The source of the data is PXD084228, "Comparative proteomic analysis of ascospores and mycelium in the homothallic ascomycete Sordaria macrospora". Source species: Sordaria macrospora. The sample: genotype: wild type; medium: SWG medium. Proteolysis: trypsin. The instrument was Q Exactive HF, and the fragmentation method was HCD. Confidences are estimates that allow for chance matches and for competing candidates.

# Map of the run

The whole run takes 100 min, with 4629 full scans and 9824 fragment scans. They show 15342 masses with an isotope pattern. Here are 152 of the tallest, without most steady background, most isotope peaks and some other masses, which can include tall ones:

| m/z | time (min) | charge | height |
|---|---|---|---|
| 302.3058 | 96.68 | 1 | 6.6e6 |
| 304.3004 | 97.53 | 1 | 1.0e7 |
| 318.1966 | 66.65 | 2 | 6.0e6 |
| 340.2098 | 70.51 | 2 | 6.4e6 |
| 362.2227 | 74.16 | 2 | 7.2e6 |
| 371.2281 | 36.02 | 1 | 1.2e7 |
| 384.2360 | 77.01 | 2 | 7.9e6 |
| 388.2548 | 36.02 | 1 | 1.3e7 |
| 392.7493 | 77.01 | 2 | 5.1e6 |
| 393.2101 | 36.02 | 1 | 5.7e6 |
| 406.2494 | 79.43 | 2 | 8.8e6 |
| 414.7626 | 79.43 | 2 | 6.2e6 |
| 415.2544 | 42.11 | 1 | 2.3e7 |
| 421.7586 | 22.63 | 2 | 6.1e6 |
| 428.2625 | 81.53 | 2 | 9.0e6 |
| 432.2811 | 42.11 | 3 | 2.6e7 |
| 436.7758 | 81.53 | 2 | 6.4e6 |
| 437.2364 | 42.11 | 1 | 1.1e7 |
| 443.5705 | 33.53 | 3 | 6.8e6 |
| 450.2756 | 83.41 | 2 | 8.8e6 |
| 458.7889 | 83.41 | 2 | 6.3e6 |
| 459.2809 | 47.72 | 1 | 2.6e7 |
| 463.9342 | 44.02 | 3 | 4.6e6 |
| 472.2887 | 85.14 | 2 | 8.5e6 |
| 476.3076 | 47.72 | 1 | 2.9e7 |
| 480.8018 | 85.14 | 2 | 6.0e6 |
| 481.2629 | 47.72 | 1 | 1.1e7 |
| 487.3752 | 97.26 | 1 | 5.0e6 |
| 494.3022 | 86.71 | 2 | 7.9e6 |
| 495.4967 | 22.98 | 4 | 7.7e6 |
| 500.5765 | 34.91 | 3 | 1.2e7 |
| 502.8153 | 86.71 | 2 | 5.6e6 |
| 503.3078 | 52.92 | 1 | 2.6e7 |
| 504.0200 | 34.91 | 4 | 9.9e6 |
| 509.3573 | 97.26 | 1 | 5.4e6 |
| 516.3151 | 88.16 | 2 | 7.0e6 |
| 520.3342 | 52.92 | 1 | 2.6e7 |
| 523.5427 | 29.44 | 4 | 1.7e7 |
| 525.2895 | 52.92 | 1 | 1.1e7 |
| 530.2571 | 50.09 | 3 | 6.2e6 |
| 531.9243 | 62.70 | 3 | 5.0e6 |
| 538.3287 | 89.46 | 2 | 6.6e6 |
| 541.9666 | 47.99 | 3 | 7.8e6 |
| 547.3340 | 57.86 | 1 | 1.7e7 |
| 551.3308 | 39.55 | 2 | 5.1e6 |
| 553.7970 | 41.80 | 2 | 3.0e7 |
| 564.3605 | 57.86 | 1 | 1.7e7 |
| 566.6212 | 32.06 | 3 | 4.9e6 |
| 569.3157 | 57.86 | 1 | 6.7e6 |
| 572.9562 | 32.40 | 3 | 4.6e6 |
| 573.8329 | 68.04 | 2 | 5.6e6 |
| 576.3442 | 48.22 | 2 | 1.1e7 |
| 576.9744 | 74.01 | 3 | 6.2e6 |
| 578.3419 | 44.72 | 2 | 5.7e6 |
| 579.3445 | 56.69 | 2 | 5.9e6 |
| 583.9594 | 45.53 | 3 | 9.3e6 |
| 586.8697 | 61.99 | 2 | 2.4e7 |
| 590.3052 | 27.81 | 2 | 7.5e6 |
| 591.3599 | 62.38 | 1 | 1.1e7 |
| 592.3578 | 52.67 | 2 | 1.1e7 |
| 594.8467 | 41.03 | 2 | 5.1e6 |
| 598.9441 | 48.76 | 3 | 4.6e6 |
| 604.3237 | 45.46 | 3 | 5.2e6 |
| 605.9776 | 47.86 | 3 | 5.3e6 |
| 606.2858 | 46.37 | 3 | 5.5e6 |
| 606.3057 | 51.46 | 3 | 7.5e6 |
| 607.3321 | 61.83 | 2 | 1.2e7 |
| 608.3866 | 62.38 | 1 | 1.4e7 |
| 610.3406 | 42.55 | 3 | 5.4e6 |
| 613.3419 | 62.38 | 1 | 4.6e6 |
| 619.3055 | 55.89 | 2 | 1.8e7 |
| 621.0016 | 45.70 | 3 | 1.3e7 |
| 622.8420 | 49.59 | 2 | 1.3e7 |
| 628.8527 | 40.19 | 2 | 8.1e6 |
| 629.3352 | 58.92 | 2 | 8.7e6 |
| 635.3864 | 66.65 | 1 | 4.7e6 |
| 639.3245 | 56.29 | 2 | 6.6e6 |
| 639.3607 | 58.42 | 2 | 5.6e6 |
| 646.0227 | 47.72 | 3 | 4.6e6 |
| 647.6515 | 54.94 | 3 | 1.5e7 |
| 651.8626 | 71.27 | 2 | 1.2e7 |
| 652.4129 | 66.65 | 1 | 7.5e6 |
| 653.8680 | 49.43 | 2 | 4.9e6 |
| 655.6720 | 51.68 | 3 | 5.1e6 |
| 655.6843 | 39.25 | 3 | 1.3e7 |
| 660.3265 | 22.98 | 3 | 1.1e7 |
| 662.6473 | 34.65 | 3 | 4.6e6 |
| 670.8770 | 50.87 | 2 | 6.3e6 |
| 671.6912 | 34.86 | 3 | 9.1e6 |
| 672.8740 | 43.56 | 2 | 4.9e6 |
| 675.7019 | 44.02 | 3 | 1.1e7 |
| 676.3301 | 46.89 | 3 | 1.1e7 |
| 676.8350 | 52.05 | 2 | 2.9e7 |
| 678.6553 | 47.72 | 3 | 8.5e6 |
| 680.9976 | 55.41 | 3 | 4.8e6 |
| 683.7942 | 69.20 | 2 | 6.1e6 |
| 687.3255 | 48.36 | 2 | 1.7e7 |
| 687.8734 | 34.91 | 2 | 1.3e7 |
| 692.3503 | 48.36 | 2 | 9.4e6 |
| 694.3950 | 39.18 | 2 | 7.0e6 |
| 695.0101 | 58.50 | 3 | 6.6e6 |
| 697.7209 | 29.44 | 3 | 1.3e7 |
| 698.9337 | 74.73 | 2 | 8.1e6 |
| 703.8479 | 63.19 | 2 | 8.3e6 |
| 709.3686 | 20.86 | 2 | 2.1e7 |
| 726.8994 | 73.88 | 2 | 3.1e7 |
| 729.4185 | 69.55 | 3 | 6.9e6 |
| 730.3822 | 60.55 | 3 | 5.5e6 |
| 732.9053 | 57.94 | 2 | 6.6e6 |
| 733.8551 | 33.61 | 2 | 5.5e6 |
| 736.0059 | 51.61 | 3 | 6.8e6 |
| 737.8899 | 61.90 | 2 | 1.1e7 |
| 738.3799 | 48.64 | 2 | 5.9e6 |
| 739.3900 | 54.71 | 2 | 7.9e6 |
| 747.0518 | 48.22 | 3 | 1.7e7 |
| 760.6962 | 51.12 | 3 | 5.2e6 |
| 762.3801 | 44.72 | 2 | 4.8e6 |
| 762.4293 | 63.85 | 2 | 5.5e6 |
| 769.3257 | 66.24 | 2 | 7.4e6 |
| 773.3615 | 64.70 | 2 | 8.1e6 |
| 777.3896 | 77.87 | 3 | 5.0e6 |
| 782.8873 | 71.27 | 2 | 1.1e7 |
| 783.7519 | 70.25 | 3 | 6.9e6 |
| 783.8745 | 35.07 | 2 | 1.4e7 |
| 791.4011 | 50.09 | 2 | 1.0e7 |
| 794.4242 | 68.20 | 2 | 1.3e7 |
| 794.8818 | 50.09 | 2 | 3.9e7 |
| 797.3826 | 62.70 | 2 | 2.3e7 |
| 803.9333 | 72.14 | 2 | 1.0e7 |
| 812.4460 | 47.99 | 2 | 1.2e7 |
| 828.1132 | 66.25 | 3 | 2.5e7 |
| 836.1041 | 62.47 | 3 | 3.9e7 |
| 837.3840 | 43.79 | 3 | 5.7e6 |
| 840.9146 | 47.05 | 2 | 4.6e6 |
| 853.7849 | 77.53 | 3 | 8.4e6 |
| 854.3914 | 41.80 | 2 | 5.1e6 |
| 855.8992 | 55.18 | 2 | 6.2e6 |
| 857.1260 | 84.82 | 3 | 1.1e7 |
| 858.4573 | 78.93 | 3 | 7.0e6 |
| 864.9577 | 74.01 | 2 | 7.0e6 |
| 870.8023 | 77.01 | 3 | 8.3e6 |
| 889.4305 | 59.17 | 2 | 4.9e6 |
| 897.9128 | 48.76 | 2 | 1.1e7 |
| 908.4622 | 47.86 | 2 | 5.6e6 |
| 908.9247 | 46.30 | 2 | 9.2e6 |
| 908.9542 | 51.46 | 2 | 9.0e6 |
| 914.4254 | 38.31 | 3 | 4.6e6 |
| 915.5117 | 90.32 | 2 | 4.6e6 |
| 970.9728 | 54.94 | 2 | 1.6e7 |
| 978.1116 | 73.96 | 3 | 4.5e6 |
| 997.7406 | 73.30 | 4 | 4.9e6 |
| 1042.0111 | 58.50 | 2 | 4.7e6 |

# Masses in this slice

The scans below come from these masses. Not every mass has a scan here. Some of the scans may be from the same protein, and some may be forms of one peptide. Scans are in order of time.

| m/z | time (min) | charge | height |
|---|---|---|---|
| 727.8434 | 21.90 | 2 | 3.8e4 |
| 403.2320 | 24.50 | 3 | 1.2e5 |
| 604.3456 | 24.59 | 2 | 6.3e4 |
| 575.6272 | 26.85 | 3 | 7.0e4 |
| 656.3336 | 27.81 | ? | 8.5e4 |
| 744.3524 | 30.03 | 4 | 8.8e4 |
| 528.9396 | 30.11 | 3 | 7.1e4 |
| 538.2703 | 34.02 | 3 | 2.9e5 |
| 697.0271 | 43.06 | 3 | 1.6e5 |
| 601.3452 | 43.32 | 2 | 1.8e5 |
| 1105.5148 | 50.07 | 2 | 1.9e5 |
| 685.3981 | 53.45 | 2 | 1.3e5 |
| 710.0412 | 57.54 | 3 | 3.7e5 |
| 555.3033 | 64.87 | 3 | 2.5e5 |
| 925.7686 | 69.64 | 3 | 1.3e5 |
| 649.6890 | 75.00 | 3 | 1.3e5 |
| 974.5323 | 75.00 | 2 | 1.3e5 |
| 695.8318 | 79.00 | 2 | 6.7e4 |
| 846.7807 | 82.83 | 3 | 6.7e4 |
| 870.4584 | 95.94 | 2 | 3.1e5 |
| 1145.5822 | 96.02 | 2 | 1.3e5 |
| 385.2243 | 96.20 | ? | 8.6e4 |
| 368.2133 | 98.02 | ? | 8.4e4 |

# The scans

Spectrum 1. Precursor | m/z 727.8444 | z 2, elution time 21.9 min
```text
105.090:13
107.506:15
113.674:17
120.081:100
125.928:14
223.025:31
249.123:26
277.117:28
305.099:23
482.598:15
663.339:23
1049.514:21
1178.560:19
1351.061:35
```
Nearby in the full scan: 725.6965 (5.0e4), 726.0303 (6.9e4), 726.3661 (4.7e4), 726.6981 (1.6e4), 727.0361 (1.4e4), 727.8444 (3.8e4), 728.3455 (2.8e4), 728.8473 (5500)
Matched peaks:
120.08 → immonium F
249.12 → a2
277.12 → b2
663.34 → y6
1049.51 → y10
1178.56 → y11
Call: FEEATDVQSSVSR
P(correct): 90%
Also possible: nothing close

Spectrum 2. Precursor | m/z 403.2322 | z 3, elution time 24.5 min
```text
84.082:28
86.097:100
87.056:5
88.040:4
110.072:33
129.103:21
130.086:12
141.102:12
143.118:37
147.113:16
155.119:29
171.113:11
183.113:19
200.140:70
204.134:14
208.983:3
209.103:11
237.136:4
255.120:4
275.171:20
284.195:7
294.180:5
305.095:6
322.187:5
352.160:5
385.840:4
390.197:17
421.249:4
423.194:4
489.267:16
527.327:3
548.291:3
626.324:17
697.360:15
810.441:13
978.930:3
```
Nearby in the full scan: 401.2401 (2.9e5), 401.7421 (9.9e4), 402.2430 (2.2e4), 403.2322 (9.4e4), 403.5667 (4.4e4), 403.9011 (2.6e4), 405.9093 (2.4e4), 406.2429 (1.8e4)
Matched peaks:
84.08 → immonium K-NH3
86.10 → immonium L/I
87.06 → a1
88.04 → immonium D
110.07 → immonium H
129.10 → y1-H2O
130.09 → y1-NH3
143.12 → int. IG-CO
147.11 → y1
171.11 → int. IG
200.14 → a2
204.13 → y2
209.10 → int. AH
237.14 → int. HV
275.17 → y3
284.20 → int. IGI
322.19 → int. IAH
352.16 → int. HVD
390.20 → y4
423.19 → int. AHVD
489.27 → y5
626.32 → y6
697.36 → y7
810.44 → y8
Call: NIGIIAHVDAGK
P(correct): 99%
Also possible: nothing close

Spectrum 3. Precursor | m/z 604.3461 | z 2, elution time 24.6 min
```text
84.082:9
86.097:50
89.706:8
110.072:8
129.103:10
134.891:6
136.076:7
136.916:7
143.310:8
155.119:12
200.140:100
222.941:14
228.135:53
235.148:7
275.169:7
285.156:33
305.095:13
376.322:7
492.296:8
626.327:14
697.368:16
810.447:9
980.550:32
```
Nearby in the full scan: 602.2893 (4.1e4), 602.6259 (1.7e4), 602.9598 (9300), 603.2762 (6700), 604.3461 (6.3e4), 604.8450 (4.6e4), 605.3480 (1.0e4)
The same neutral mass as scan 2, at another charge and at about the same time. Recurring here: that scan's y3, y6, y7 and y8.
Matched peaks:
84.08 → immonium K-NH3
86.10 → immonium L/I
110.07 → immonium H
129.10 → y1-H2O
200.14 → a2
228.14 → b2
275.17 → y3
285.16 → b3
626.33 → y6
697.37 → y7
810.45 → y8
980.55 → y10
Call: NIGIIAHVDAGK
P(correct): 99%
Also possible: nothing close

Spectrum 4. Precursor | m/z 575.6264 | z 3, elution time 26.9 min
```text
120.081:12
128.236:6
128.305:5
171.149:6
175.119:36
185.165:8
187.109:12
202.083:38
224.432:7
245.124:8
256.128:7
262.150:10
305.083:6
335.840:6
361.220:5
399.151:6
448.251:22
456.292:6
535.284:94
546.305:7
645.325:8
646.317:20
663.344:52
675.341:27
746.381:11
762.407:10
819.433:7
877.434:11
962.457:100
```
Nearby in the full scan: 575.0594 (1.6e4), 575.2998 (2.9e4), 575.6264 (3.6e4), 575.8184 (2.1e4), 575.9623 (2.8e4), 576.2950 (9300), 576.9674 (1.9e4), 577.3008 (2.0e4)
Matched peaks:
120.08 → immonium F
175.12 → y1
187.11 → int. SV
245.12 → y2-NH3
262.15 → y2
361.22 → y3
448.25 → y4
535.28 → y5
546.31 → b4
645.33 → y6-H2O
646.32 → y6-NH3
663.34 → y6
675.34 → b5
746.38 → b6
762.41 → y7
877.43 → y8
962.46 → b8
Call: LRFEEATDVQSSVSR picked at isotope +1
P(correct): 99%
Also possible: nothing close

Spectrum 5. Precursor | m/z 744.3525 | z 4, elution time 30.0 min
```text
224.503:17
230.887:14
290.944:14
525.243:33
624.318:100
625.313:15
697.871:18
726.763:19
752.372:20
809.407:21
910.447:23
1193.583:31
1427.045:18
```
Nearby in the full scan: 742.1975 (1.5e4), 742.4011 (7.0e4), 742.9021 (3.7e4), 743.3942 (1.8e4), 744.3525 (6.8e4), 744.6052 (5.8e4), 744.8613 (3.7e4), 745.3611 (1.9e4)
Matched peaks:
525.24 → b5
624.32 → b6
752.37 → b7
809.41 → y7
910.45 → y8
1193.58 → y10
Call: HNTTAVQAAQAEDSELNPWTGQPHSQR picked at isotope +1
P(correct): 50%
Also possible: HNTTAVQAAQAEDSELN[Deamidated]PWTGQPHSQR (5%)
The 1 Da shift has two readings: isotope or deamidation.

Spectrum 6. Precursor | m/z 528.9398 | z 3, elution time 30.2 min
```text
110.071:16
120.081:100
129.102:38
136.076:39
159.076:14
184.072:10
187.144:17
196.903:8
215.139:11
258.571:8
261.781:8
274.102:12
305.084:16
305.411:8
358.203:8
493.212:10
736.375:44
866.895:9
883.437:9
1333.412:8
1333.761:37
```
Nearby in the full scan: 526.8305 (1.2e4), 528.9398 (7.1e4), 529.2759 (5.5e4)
Matched peaks:
110.07 → immonium H
120.08 → immonium F
129.10 → y1-H2O
159.08 → b2
187.14 → int. TL-CO
215.14 → int. TL
274.10 → b3
358.20 → y3
493.21 → int. PGSHN
736.38 → y7
883.44 → y8
Call: TGDTLLTFPGSHNPK
P(correct): 90%
Also possible: nothing close

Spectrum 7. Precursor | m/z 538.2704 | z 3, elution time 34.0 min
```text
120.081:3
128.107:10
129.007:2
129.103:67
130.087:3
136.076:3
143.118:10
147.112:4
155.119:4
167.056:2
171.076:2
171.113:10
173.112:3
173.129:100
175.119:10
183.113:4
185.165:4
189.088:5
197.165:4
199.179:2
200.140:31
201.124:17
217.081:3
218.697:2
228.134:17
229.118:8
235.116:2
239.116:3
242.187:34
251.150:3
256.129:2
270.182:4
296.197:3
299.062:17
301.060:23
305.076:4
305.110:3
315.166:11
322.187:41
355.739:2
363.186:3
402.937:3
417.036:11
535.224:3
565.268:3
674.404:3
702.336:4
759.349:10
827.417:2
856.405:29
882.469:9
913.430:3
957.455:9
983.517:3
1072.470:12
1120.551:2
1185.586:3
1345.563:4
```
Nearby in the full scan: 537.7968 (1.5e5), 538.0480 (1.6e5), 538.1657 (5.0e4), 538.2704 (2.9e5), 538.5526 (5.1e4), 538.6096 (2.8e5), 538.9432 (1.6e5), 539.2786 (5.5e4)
Matched peaks:
120.08 → immonium F
173.13 → a2
175.12 → y1
183.11 → b2-H2O
189.09 → int. DT-CO
200.14 → int. IN-CO
201.12 → b2
217.08 → int. DT
228.13 → int. IN
229.12 → int. ID
256.13 → int. TPG
315.17 → b3
322.19 → y2
535.22 → int. PGHQD
565.27 → y4
702.34 → y5
759.35 → y6
856.41 → y7
957.46 → y8
1072.47 → y9
1185.59 → y10
Call: SINLIDTPGHQDFR
P(correct): 90%
Also possible: nothing close

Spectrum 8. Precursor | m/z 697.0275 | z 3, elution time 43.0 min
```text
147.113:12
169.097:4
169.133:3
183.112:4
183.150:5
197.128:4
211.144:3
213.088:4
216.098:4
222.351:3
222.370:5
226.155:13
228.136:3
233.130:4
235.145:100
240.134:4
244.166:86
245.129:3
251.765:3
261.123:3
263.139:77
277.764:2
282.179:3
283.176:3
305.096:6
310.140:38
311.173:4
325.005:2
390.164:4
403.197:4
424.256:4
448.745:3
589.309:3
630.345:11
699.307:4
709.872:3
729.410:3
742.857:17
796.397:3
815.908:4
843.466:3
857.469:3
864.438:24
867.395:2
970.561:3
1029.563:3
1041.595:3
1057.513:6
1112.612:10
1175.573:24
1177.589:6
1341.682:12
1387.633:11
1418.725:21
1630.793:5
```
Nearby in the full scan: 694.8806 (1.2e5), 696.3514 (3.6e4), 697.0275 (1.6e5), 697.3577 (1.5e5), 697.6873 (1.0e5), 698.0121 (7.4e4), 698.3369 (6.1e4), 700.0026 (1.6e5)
Matched peaks:
147.11 → y1
169.13 → int. VP-CO
197.13 → int. VP
213.09 → int. PD
216.10 → int. QS
226.16 → y2-H2O
228.14 → int. VQ
233.13 → int. PY-CO
235.15 → a2
244.17 → y2
245.13 → b2-H2O
261.12 → int. PY
263.14 → b2
310.14 → int. PPD
390.16 → int. PYE
709.87 → y12²⁺
815.91 → y14²⁺
843.47 → y7
864.44 → y15²⁺
1029.56 → y9
1418.73 → y12
1630.79 → y14
Call: VYVPPDPYESVQSLRDPK
P(correct): 90%
Also possible: nothing close

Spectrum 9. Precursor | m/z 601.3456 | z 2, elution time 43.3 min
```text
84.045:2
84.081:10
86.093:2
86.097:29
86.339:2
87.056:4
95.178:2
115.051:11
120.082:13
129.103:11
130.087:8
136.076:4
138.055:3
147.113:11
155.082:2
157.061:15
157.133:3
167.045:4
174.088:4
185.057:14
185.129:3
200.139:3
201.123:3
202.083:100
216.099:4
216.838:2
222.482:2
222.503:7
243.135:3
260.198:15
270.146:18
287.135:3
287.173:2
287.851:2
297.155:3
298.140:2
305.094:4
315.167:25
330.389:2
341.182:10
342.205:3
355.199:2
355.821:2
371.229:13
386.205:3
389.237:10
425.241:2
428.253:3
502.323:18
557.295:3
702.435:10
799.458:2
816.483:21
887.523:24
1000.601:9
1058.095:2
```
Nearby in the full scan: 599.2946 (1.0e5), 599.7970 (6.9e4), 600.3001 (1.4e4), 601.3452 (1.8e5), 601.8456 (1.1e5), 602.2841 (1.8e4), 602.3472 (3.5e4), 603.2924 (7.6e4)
Matched peaks:
84.05 → immonium E-H2O
84.08 → immonium K-NH3
86.10 → immonium L/I
87.06 → immonium N
129.10 → y1-H2O
130.09 → y1-NH3
147.11 → y1
157.13 → int. LA-CO
174.09 → a2
185.06 → b2-NH3
185.13 → int. LA
201.12 → int. TV
202.08 → b2
216.10 → int. NT
243.14 → int. LE
260.20 → y2
287.14 → int. ANT
287.17 → a3
297.16 → b3-H2O
298.14 → b3-NH3
315.17 → b3
342.21 → int. VLE
371.23 → y3-H2O
386.21 → b4
389.24 → y3
428.25 → int. NTVL
502.32 → y4
702.44 → y6
799.46 → y7-NH3
816.48 → y7
887.52 → y8
1000.60 → y9
Call: SNLANTVLELK
P(correct): 99%
Also possible: nothing close

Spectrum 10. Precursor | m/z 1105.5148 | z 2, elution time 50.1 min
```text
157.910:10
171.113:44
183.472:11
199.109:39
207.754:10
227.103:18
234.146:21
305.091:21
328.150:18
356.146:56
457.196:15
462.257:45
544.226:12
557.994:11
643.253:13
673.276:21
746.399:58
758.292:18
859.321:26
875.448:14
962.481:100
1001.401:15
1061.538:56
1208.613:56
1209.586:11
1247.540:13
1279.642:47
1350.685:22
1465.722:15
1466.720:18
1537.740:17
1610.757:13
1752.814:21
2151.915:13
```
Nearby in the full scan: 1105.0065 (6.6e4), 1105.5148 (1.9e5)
Matched peaks:
171.11 → a2
199.11 → b2
227.10 → int. PE
234.15 → y2
328.15 → b3
356.15 → int. PEE
457.20 → b4
462.26 → y4
544.23 → b5
643.25 → int. PEESEA
673.28 → b6
746.40 → y8
859.32 → b8
875.45 → y9
962.48 → y10
1001.40 → b10
1061.54 → y11
1208.61 → y12
1247.54 → b12
1279.64 → y13
1350.69 → y14
1465.72 → y15
1466.72 → y15+i
1752.81 → y18
Call: TPEESEADAAFVSEGGGIDLSK picked at isotope +1
P(correct): 99%
Also possible: nothing close

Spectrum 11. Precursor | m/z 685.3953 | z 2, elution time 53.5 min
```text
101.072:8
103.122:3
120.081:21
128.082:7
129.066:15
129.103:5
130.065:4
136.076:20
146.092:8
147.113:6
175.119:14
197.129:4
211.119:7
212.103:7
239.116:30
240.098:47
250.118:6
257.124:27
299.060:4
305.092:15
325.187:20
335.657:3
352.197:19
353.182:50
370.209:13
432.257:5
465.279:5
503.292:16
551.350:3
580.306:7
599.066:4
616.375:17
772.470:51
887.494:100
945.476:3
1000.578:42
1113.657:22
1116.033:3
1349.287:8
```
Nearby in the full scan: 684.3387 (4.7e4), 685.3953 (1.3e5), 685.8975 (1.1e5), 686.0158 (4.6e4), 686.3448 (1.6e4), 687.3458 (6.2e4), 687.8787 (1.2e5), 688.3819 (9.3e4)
Matched peaks:
101.07 → a1
129.07 → int. AG
175.12 → y1
239.12 → b2-H2O
240.10 → b2-NH3
257.12 → b2
352.20 → b3-H2O
353.18 → b3-NH3
370.21 → b3
432.26 → y4
465.28 → b4-H2O
503.29 → y5
580.31 → b5-H2O
616.38 → y6
772.47 → y8
887.49 → y9
1000.58 → y10
1113.66 → y11
Call: QQLLN[Deamidated]GVIAGLSR
P(correct): 99%
Also possible: nothing close

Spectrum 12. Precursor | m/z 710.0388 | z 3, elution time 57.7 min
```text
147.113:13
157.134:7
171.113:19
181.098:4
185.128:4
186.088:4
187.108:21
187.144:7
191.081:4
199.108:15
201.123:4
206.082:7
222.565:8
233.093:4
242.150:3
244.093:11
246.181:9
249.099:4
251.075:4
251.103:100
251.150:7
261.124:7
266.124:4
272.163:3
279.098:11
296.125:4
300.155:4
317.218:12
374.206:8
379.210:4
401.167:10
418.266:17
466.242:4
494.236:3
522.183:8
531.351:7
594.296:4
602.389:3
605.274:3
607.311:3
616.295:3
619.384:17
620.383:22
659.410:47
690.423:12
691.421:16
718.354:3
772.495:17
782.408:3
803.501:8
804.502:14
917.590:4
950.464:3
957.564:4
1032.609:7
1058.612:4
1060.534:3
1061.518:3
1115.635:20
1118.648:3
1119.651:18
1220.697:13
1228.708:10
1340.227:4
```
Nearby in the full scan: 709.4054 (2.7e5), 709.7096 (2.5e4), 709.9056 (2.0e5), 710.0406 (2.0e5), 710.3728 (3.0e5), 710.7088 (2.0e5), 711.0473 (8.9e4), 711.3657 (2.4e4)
Matched peaks:
147.11 → y1
157.13 → int. AL-CO
171.11 → int. LG
185.13 → int. AL
186.09 → int. GQ
201.12 → y4-NH3²⁺
242.15 → int. IQ
244.09 → int. QD
251.10 → a2
251.15 → int. HL
266.12 → int. QH
272.16 → int. LGT
279.10 → b2
317.22 → y3
379.21 → int. IQH
418.27 → y4
494.24 → int. DIQH
522.18 → b4
531.35 → y5
602.39 → y6
659.41 → y7
772.50 → y8
957.56 → y10
1058.61 → y11
1115.64 → y12
1228.71 → y13
Call: DYQDIQHLGTGQIGALTGLK
P(correct): 99%
Also possible: nothing close
Probably co-isolated: TPTSDLLAPYLVK [z=2] - b2 199.11, y2 246.18, b3 300.16, y5 619.38, y7 803.50, y10 1118.65

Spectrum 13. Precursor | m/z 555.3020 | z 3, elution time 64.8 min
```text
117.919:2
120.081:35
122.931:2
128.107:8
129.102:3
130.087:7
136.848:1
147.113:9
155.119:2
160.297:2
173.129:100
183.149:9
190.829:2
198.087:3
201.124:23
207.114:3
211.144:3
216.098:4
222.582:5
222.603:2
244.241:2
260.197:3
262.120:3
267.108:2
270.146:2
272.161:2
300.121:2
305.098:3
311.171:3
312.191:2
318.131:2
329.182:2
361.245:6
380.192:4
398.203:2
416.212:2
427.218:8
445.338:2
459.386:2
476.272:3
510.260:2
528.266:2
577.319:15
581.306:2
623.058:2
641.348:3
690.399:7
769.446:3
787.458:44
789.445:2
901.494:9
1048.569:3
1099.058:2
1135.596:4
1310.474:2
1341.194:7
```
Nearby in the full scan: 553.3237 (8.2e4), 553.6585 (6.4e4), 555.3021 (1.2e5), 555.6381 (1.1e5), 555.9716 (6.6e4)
Matched peaks: nothing assigned
Call: unknown

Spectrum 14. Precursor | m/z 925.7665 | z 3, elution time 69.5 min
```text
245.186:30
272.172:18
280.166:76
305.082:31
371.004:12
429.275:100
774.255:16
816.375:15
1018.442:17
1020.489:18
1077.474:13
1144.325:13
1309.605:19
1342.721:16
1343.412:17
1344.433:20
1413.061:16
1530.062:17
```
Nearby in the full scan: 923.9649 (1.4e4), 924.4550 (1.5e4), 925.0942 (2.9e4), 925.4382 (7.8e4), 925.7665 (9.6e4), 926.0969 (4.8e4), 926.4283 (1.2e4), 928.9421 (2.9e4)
Matched peaks: nothing assigned
Call: not identified

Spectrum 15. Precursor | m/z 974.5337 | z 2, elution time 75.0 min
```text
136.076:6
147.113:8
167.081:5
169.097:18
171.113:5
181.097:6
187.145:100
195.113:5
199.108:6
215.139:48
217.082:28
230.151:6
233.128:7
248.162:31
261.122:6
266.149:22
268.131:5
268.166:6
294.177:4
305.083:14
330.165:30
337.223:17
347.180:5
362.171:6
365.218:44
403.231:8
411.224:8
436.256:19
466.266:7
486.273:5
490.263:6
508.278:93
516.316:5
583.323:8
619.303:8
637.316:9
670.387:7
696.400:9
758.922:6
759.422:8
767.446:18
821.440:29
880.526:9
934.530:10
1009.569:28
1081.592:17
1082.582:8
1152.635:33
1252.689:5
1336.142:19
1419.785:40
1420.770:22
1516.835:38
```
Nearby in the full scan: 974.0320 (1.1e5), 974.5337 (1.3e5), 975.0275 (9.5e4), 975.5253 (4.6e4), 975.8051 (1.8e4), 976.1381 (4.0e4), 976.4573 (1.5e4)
Matched peaks:
136.08 → immonium Y
147.11 → y1
169.10 → int. PA
171.11 → int. AV
181.10 → int. TP-H2O
187.15 → a2
195.11 → int. PP
199.11 → int. TP
215.14 → b2
217.08 → int. DT
230.15 → y2-H2O
233.13 → int. PY-CO
248.16 → y2
261.12 → int. PY
266.15 → int. PPA
268.17 → int. PAV
330.17 → b3
362.17 → int. PYT
365.22 → int. PPAV
403.23 → int. AFIA
411.22 → y3
436.26 → int. PPAVA
486.27 → int. PAVAF
490.26 → y4-H2O
508.28 → y4
583.32 → int. PPAVAF
619.30 → y5-H2O
637.32 → y5
758.92 → y14²⁺
759.42 → y14²⁺+i
821.44 → y7
934.53 → y8
1081.59 → y9
1152.64 → y10
1419.79 → y13
1516.84 → y14
Call: TLDTPPAVAFIAIEPYTK picked at isotope +1
P(correct): 99%
Also possible: nothing close

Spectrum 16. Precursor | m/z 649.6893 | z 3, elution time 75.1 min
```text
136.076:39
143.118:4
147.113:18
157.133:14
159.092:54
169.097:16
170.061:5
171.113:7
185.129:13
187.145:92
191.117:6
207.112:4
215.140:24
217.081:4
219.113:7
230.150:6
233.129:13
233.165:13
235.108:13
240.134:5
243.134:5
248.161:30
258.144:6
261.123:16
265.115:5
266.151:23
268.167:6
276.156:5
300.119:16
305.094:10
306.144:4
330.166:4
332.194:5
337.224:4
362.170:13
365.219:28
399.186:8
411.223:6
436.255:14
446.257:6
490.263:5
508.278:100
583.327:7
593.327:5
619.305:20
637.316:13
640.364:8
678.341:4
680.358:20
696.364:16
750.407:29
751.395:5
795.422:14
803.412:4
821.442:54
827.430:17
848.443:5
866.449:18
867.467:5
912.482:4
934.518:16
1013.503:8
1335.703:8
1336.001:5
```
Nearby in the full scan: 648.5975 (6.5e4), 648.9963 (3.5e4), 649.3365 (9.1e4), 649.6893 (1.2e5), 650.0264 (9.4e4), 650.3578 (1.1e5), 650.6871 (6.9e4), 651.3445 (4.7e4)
Matched peaks:
136.08 → immonium Y
143.12 → int. AV-CO
147.11 → y1
157.13 → int. IA-CO
169.10 → int. PA
171.11 → int. AV
185.13 → int. IA
187.15 → a2
191.12 → int. AF-CO
215.14 → b2
217.08 → int. DT
219.11 → int. AF
230.15 → y2-H2O
233.13 → int. PY-CO
243.13 → int. IE
248.16 → y2
261.12 → int. PY
266.15 → int. PPA
268.17 → int. PAV
330.17 → b3
332.19 → int. AFI
362.17 → int. PYT
365.22 → int. PPAV
411.22 → y3
436.26 → int. PPAVA
490.26 → y4-H2O
508.28 → y4
583.33 → int. PPAVAF
619.31 → y5-H2O
637.32 → y5
678.34 → b7-H2O
696.36 → b7
750.41 → y6
795.42 → b8
821.44 → y7
848.44 → b9-H2O
866.45 → b9
934.52 → y8
Call: TLDTPPAVAFIAIEPYTK
P(correct): 99%
Also possible: nothing close

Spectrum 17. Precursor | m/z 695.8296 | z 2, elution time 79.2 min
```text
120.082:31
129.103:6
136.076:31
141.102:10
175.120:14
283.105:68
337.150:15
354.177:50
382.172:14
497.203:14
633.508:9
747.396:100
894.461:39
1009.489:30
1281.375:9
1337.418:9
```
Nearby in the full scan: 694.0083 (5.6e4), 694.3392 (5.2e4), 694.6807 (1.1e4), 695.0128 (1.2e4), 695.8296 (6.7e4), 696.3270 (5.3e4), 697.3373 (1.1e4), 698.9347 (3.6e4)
Matched peaks:
120.08 → immonium F
175.12 → y1
283.11 → b3
354.18 → a4
382.17 → b4
497.20 → b5
747.40 → y6
894.46 → y7
1009.49 → y8
Call: [Gln->pyro-Glu]-QGNVDFPAFWAR
P(correct): 90%
Also possible: nothing close

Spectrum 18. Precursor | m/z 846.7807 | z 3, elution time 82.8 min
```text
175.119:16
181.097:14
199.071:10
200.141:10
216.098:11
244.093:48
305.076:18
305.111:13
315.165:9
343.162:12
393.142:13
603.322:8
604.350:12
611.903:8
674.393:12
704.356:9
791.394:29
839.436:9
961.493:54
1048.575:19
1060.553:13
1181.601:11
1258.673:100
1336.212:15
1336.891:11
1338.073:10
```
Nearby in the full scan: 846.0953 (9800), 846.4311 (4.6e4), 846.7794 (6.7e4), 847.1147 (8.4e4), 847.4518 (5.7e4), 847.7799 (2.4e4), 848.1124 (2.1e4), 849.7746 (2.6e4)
Matched peaks:
175.12 → y1
216.10 → a3
244.09 → b3
315.17 → a4
343.16 → b4
704.36 → y6
791.39 → y7
961.49 → y9
1060.55 → y10
1181.60 → b13
1258.67 → y12
Call: N[Deamidated]GAVPAVC[Carbamidomethyl]GILAGVPTVGLSTAEVER
P(correct): 85%
Also possible: nothing close

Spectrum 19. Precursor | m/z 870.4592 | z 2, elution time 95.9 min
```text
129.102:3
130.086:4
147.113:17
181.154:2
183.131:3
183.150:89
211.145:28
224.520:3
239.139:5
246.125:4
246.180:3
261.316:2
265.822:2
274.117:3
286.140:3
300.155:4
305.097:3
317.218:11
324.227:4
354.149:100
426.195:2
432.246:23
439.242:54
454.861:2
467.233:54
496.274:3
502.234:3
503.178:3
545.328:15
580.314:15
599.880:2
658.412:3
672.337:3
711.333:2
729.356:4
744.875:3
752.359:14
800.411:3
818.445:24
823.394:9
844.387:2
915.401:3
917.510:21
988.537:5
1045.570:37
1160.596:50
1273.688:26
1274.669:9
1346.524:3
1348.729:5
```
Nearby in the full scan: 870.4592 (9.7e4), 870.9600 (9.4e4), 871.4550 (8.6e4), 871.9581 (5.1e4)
Matched peaks:
129.10 → y1-H2O
130.09 → y1-NH3
147.11 → y1
183.15 → int. LP-CO
211.15 → int. LP
246.18 → y2
286.14 → int. LDG
300.16 → int. LDA
317.22 → y3
324.23 → int. LPI
354.15 → b3
432.25 → y4
467.23 → b4
496.27 → int. PILDG
502.23 → int. C[Carbamidomethyl]ILD
545.33 → y5
580.31 → b5
658.41 → y6
752.36 → b7
818.45 → y7
823.39 → b8
917.51 → y8
988.54 → y9
1045.57 → y10
1160.60 → y11
1273.69 → y12
Call: C[Pyro-carbamidomethyl]LPILDGAVC[Carbamidomethyl]ILDAVK
P(correct): 70%
Also possible: nothing close

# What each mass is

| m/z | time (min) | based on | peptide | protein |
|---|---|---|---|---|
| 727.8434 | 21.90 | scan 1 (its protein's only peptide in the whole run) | FEEATDVQSSVSR | Uncharacterized protein (A0A8S9A0S4) (rests on one peptide) |
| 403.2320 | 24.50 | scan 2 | NIGIIAHVDAGK | Tr-type G domain-containing protein (A0A8S8ZKA0) |
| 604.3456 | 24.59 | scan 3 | NIGIIAHVDAGK | Tr-type G domain-containing protein (A0A8S8ZKA0) |
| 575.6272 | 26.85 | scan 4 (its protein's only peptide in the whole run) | LRFEEATDVQSSVSR picked at isotope +1 | Uncharacterized protein (A0A8S9A0S4) (rests on one peptide) |
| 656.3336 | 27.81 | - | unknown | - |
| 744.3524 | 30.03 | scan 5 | HNTTAVQAAQAEDSELNPWTGQPHSQR picked at isotope +1 (only a guess) | RNA helicase (A0A8S8ZYB8), if the peptide is right |
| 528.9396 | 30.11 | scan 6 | TGDTLLTFPGSHNPK | Tr-type G domain-containing protein (A0A8S8ZKA0) |
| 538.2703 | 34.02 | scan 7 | SINLIDTPGHQDFR | Tr-type G domain-containing protein (A0A8S8ZKA0) |
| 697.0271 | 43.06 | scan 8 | VYVPPDPYESVQSLRDPK | Tr-type G domain-containing protein (A0A8S8ZKA0) |
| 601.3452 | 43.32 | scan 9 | SNLANTVLELK | RNA helicase (A0A8S8ZYB8) |
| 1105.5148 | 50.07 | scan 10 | TPEESEADAAFVSEGGGIDLSK picked at isotope +1 | Tr-type G domain-containing protein (A0A8S8ZKA0) |
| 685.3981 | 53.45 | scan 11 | QQLLN[Deamidated]GVIAGLSR | Tr-type G domain-containing protein (A0A8S8ZKA0) |
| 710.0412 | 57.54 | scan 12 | DYQDIQHLGTGQIGALTGLK | Tr-type G domain-containing protein (A0A8S8ZKA0) |
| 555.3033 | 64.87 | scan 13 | unknown | - |
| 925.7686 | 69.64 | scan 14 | unknown | - |
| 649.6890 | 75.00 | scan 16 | TLDTPPAVAFIAIEPYTK | Tr-type G domain-containing protein (A0A8S8ZKA0) |
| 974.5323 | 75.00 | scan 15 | TLDTPPAVAFIAIEPYTK picked at isotope +1 | Tr-type G domain-containing protein (A0A8S8ZKA0) |
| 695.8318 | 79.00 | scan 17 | [Gln->pyro-Glu]-QGNVDFPAFWAR | Carbohydrate kinase PfkB domain-containing protein (A0A8S8ZP86) |
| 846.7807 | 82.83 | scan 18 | N[Deamidated]GAVPAVC[Carbamidomethyl]GILAGVPTVGLSTAEVER | Carbohydrate kinase PfkB domain-containing protein (A0A8S8ZP86) |
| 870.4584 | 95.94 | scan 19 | C[Pyro-carbamidomethyl]LPILDGAVC[Carbamidomethyl]ILDAVK (uncertain) | Tr-type G domain-containing protein (A0A8S8ZKA0), if the peptide is right |
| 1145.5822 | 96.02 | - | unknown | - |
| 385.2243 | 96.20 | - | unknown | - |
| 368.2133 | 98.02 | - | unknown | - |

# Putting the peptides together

- Scans 1 and 4: 2 peptides of Uncharacterized protein (SMACR_07064, A0A8S9A0S4). These scans cover residues 359-373 of its 564 residues.
- Scans 2, 3, 6, 7, 8, 10, 11, 12, 15 and 16: 8 peptides of Tr-type G domain-containing protein (SMACR_07367, A0A8S8ZKA0). These scans cover residues 58-69, 132-145, 440-459, 463-477, 489-506, 655-667 and 760-799 of its 853 residues. Scan 19 may belong here too.
- Scans 17 and 18: 2 peptides of Carbohydrate kinase PfkB domain-containing protein (SMACR_00402, A0A8S8ZP86). These scans cover residues 91-116 and 229-240 of its 798 residues.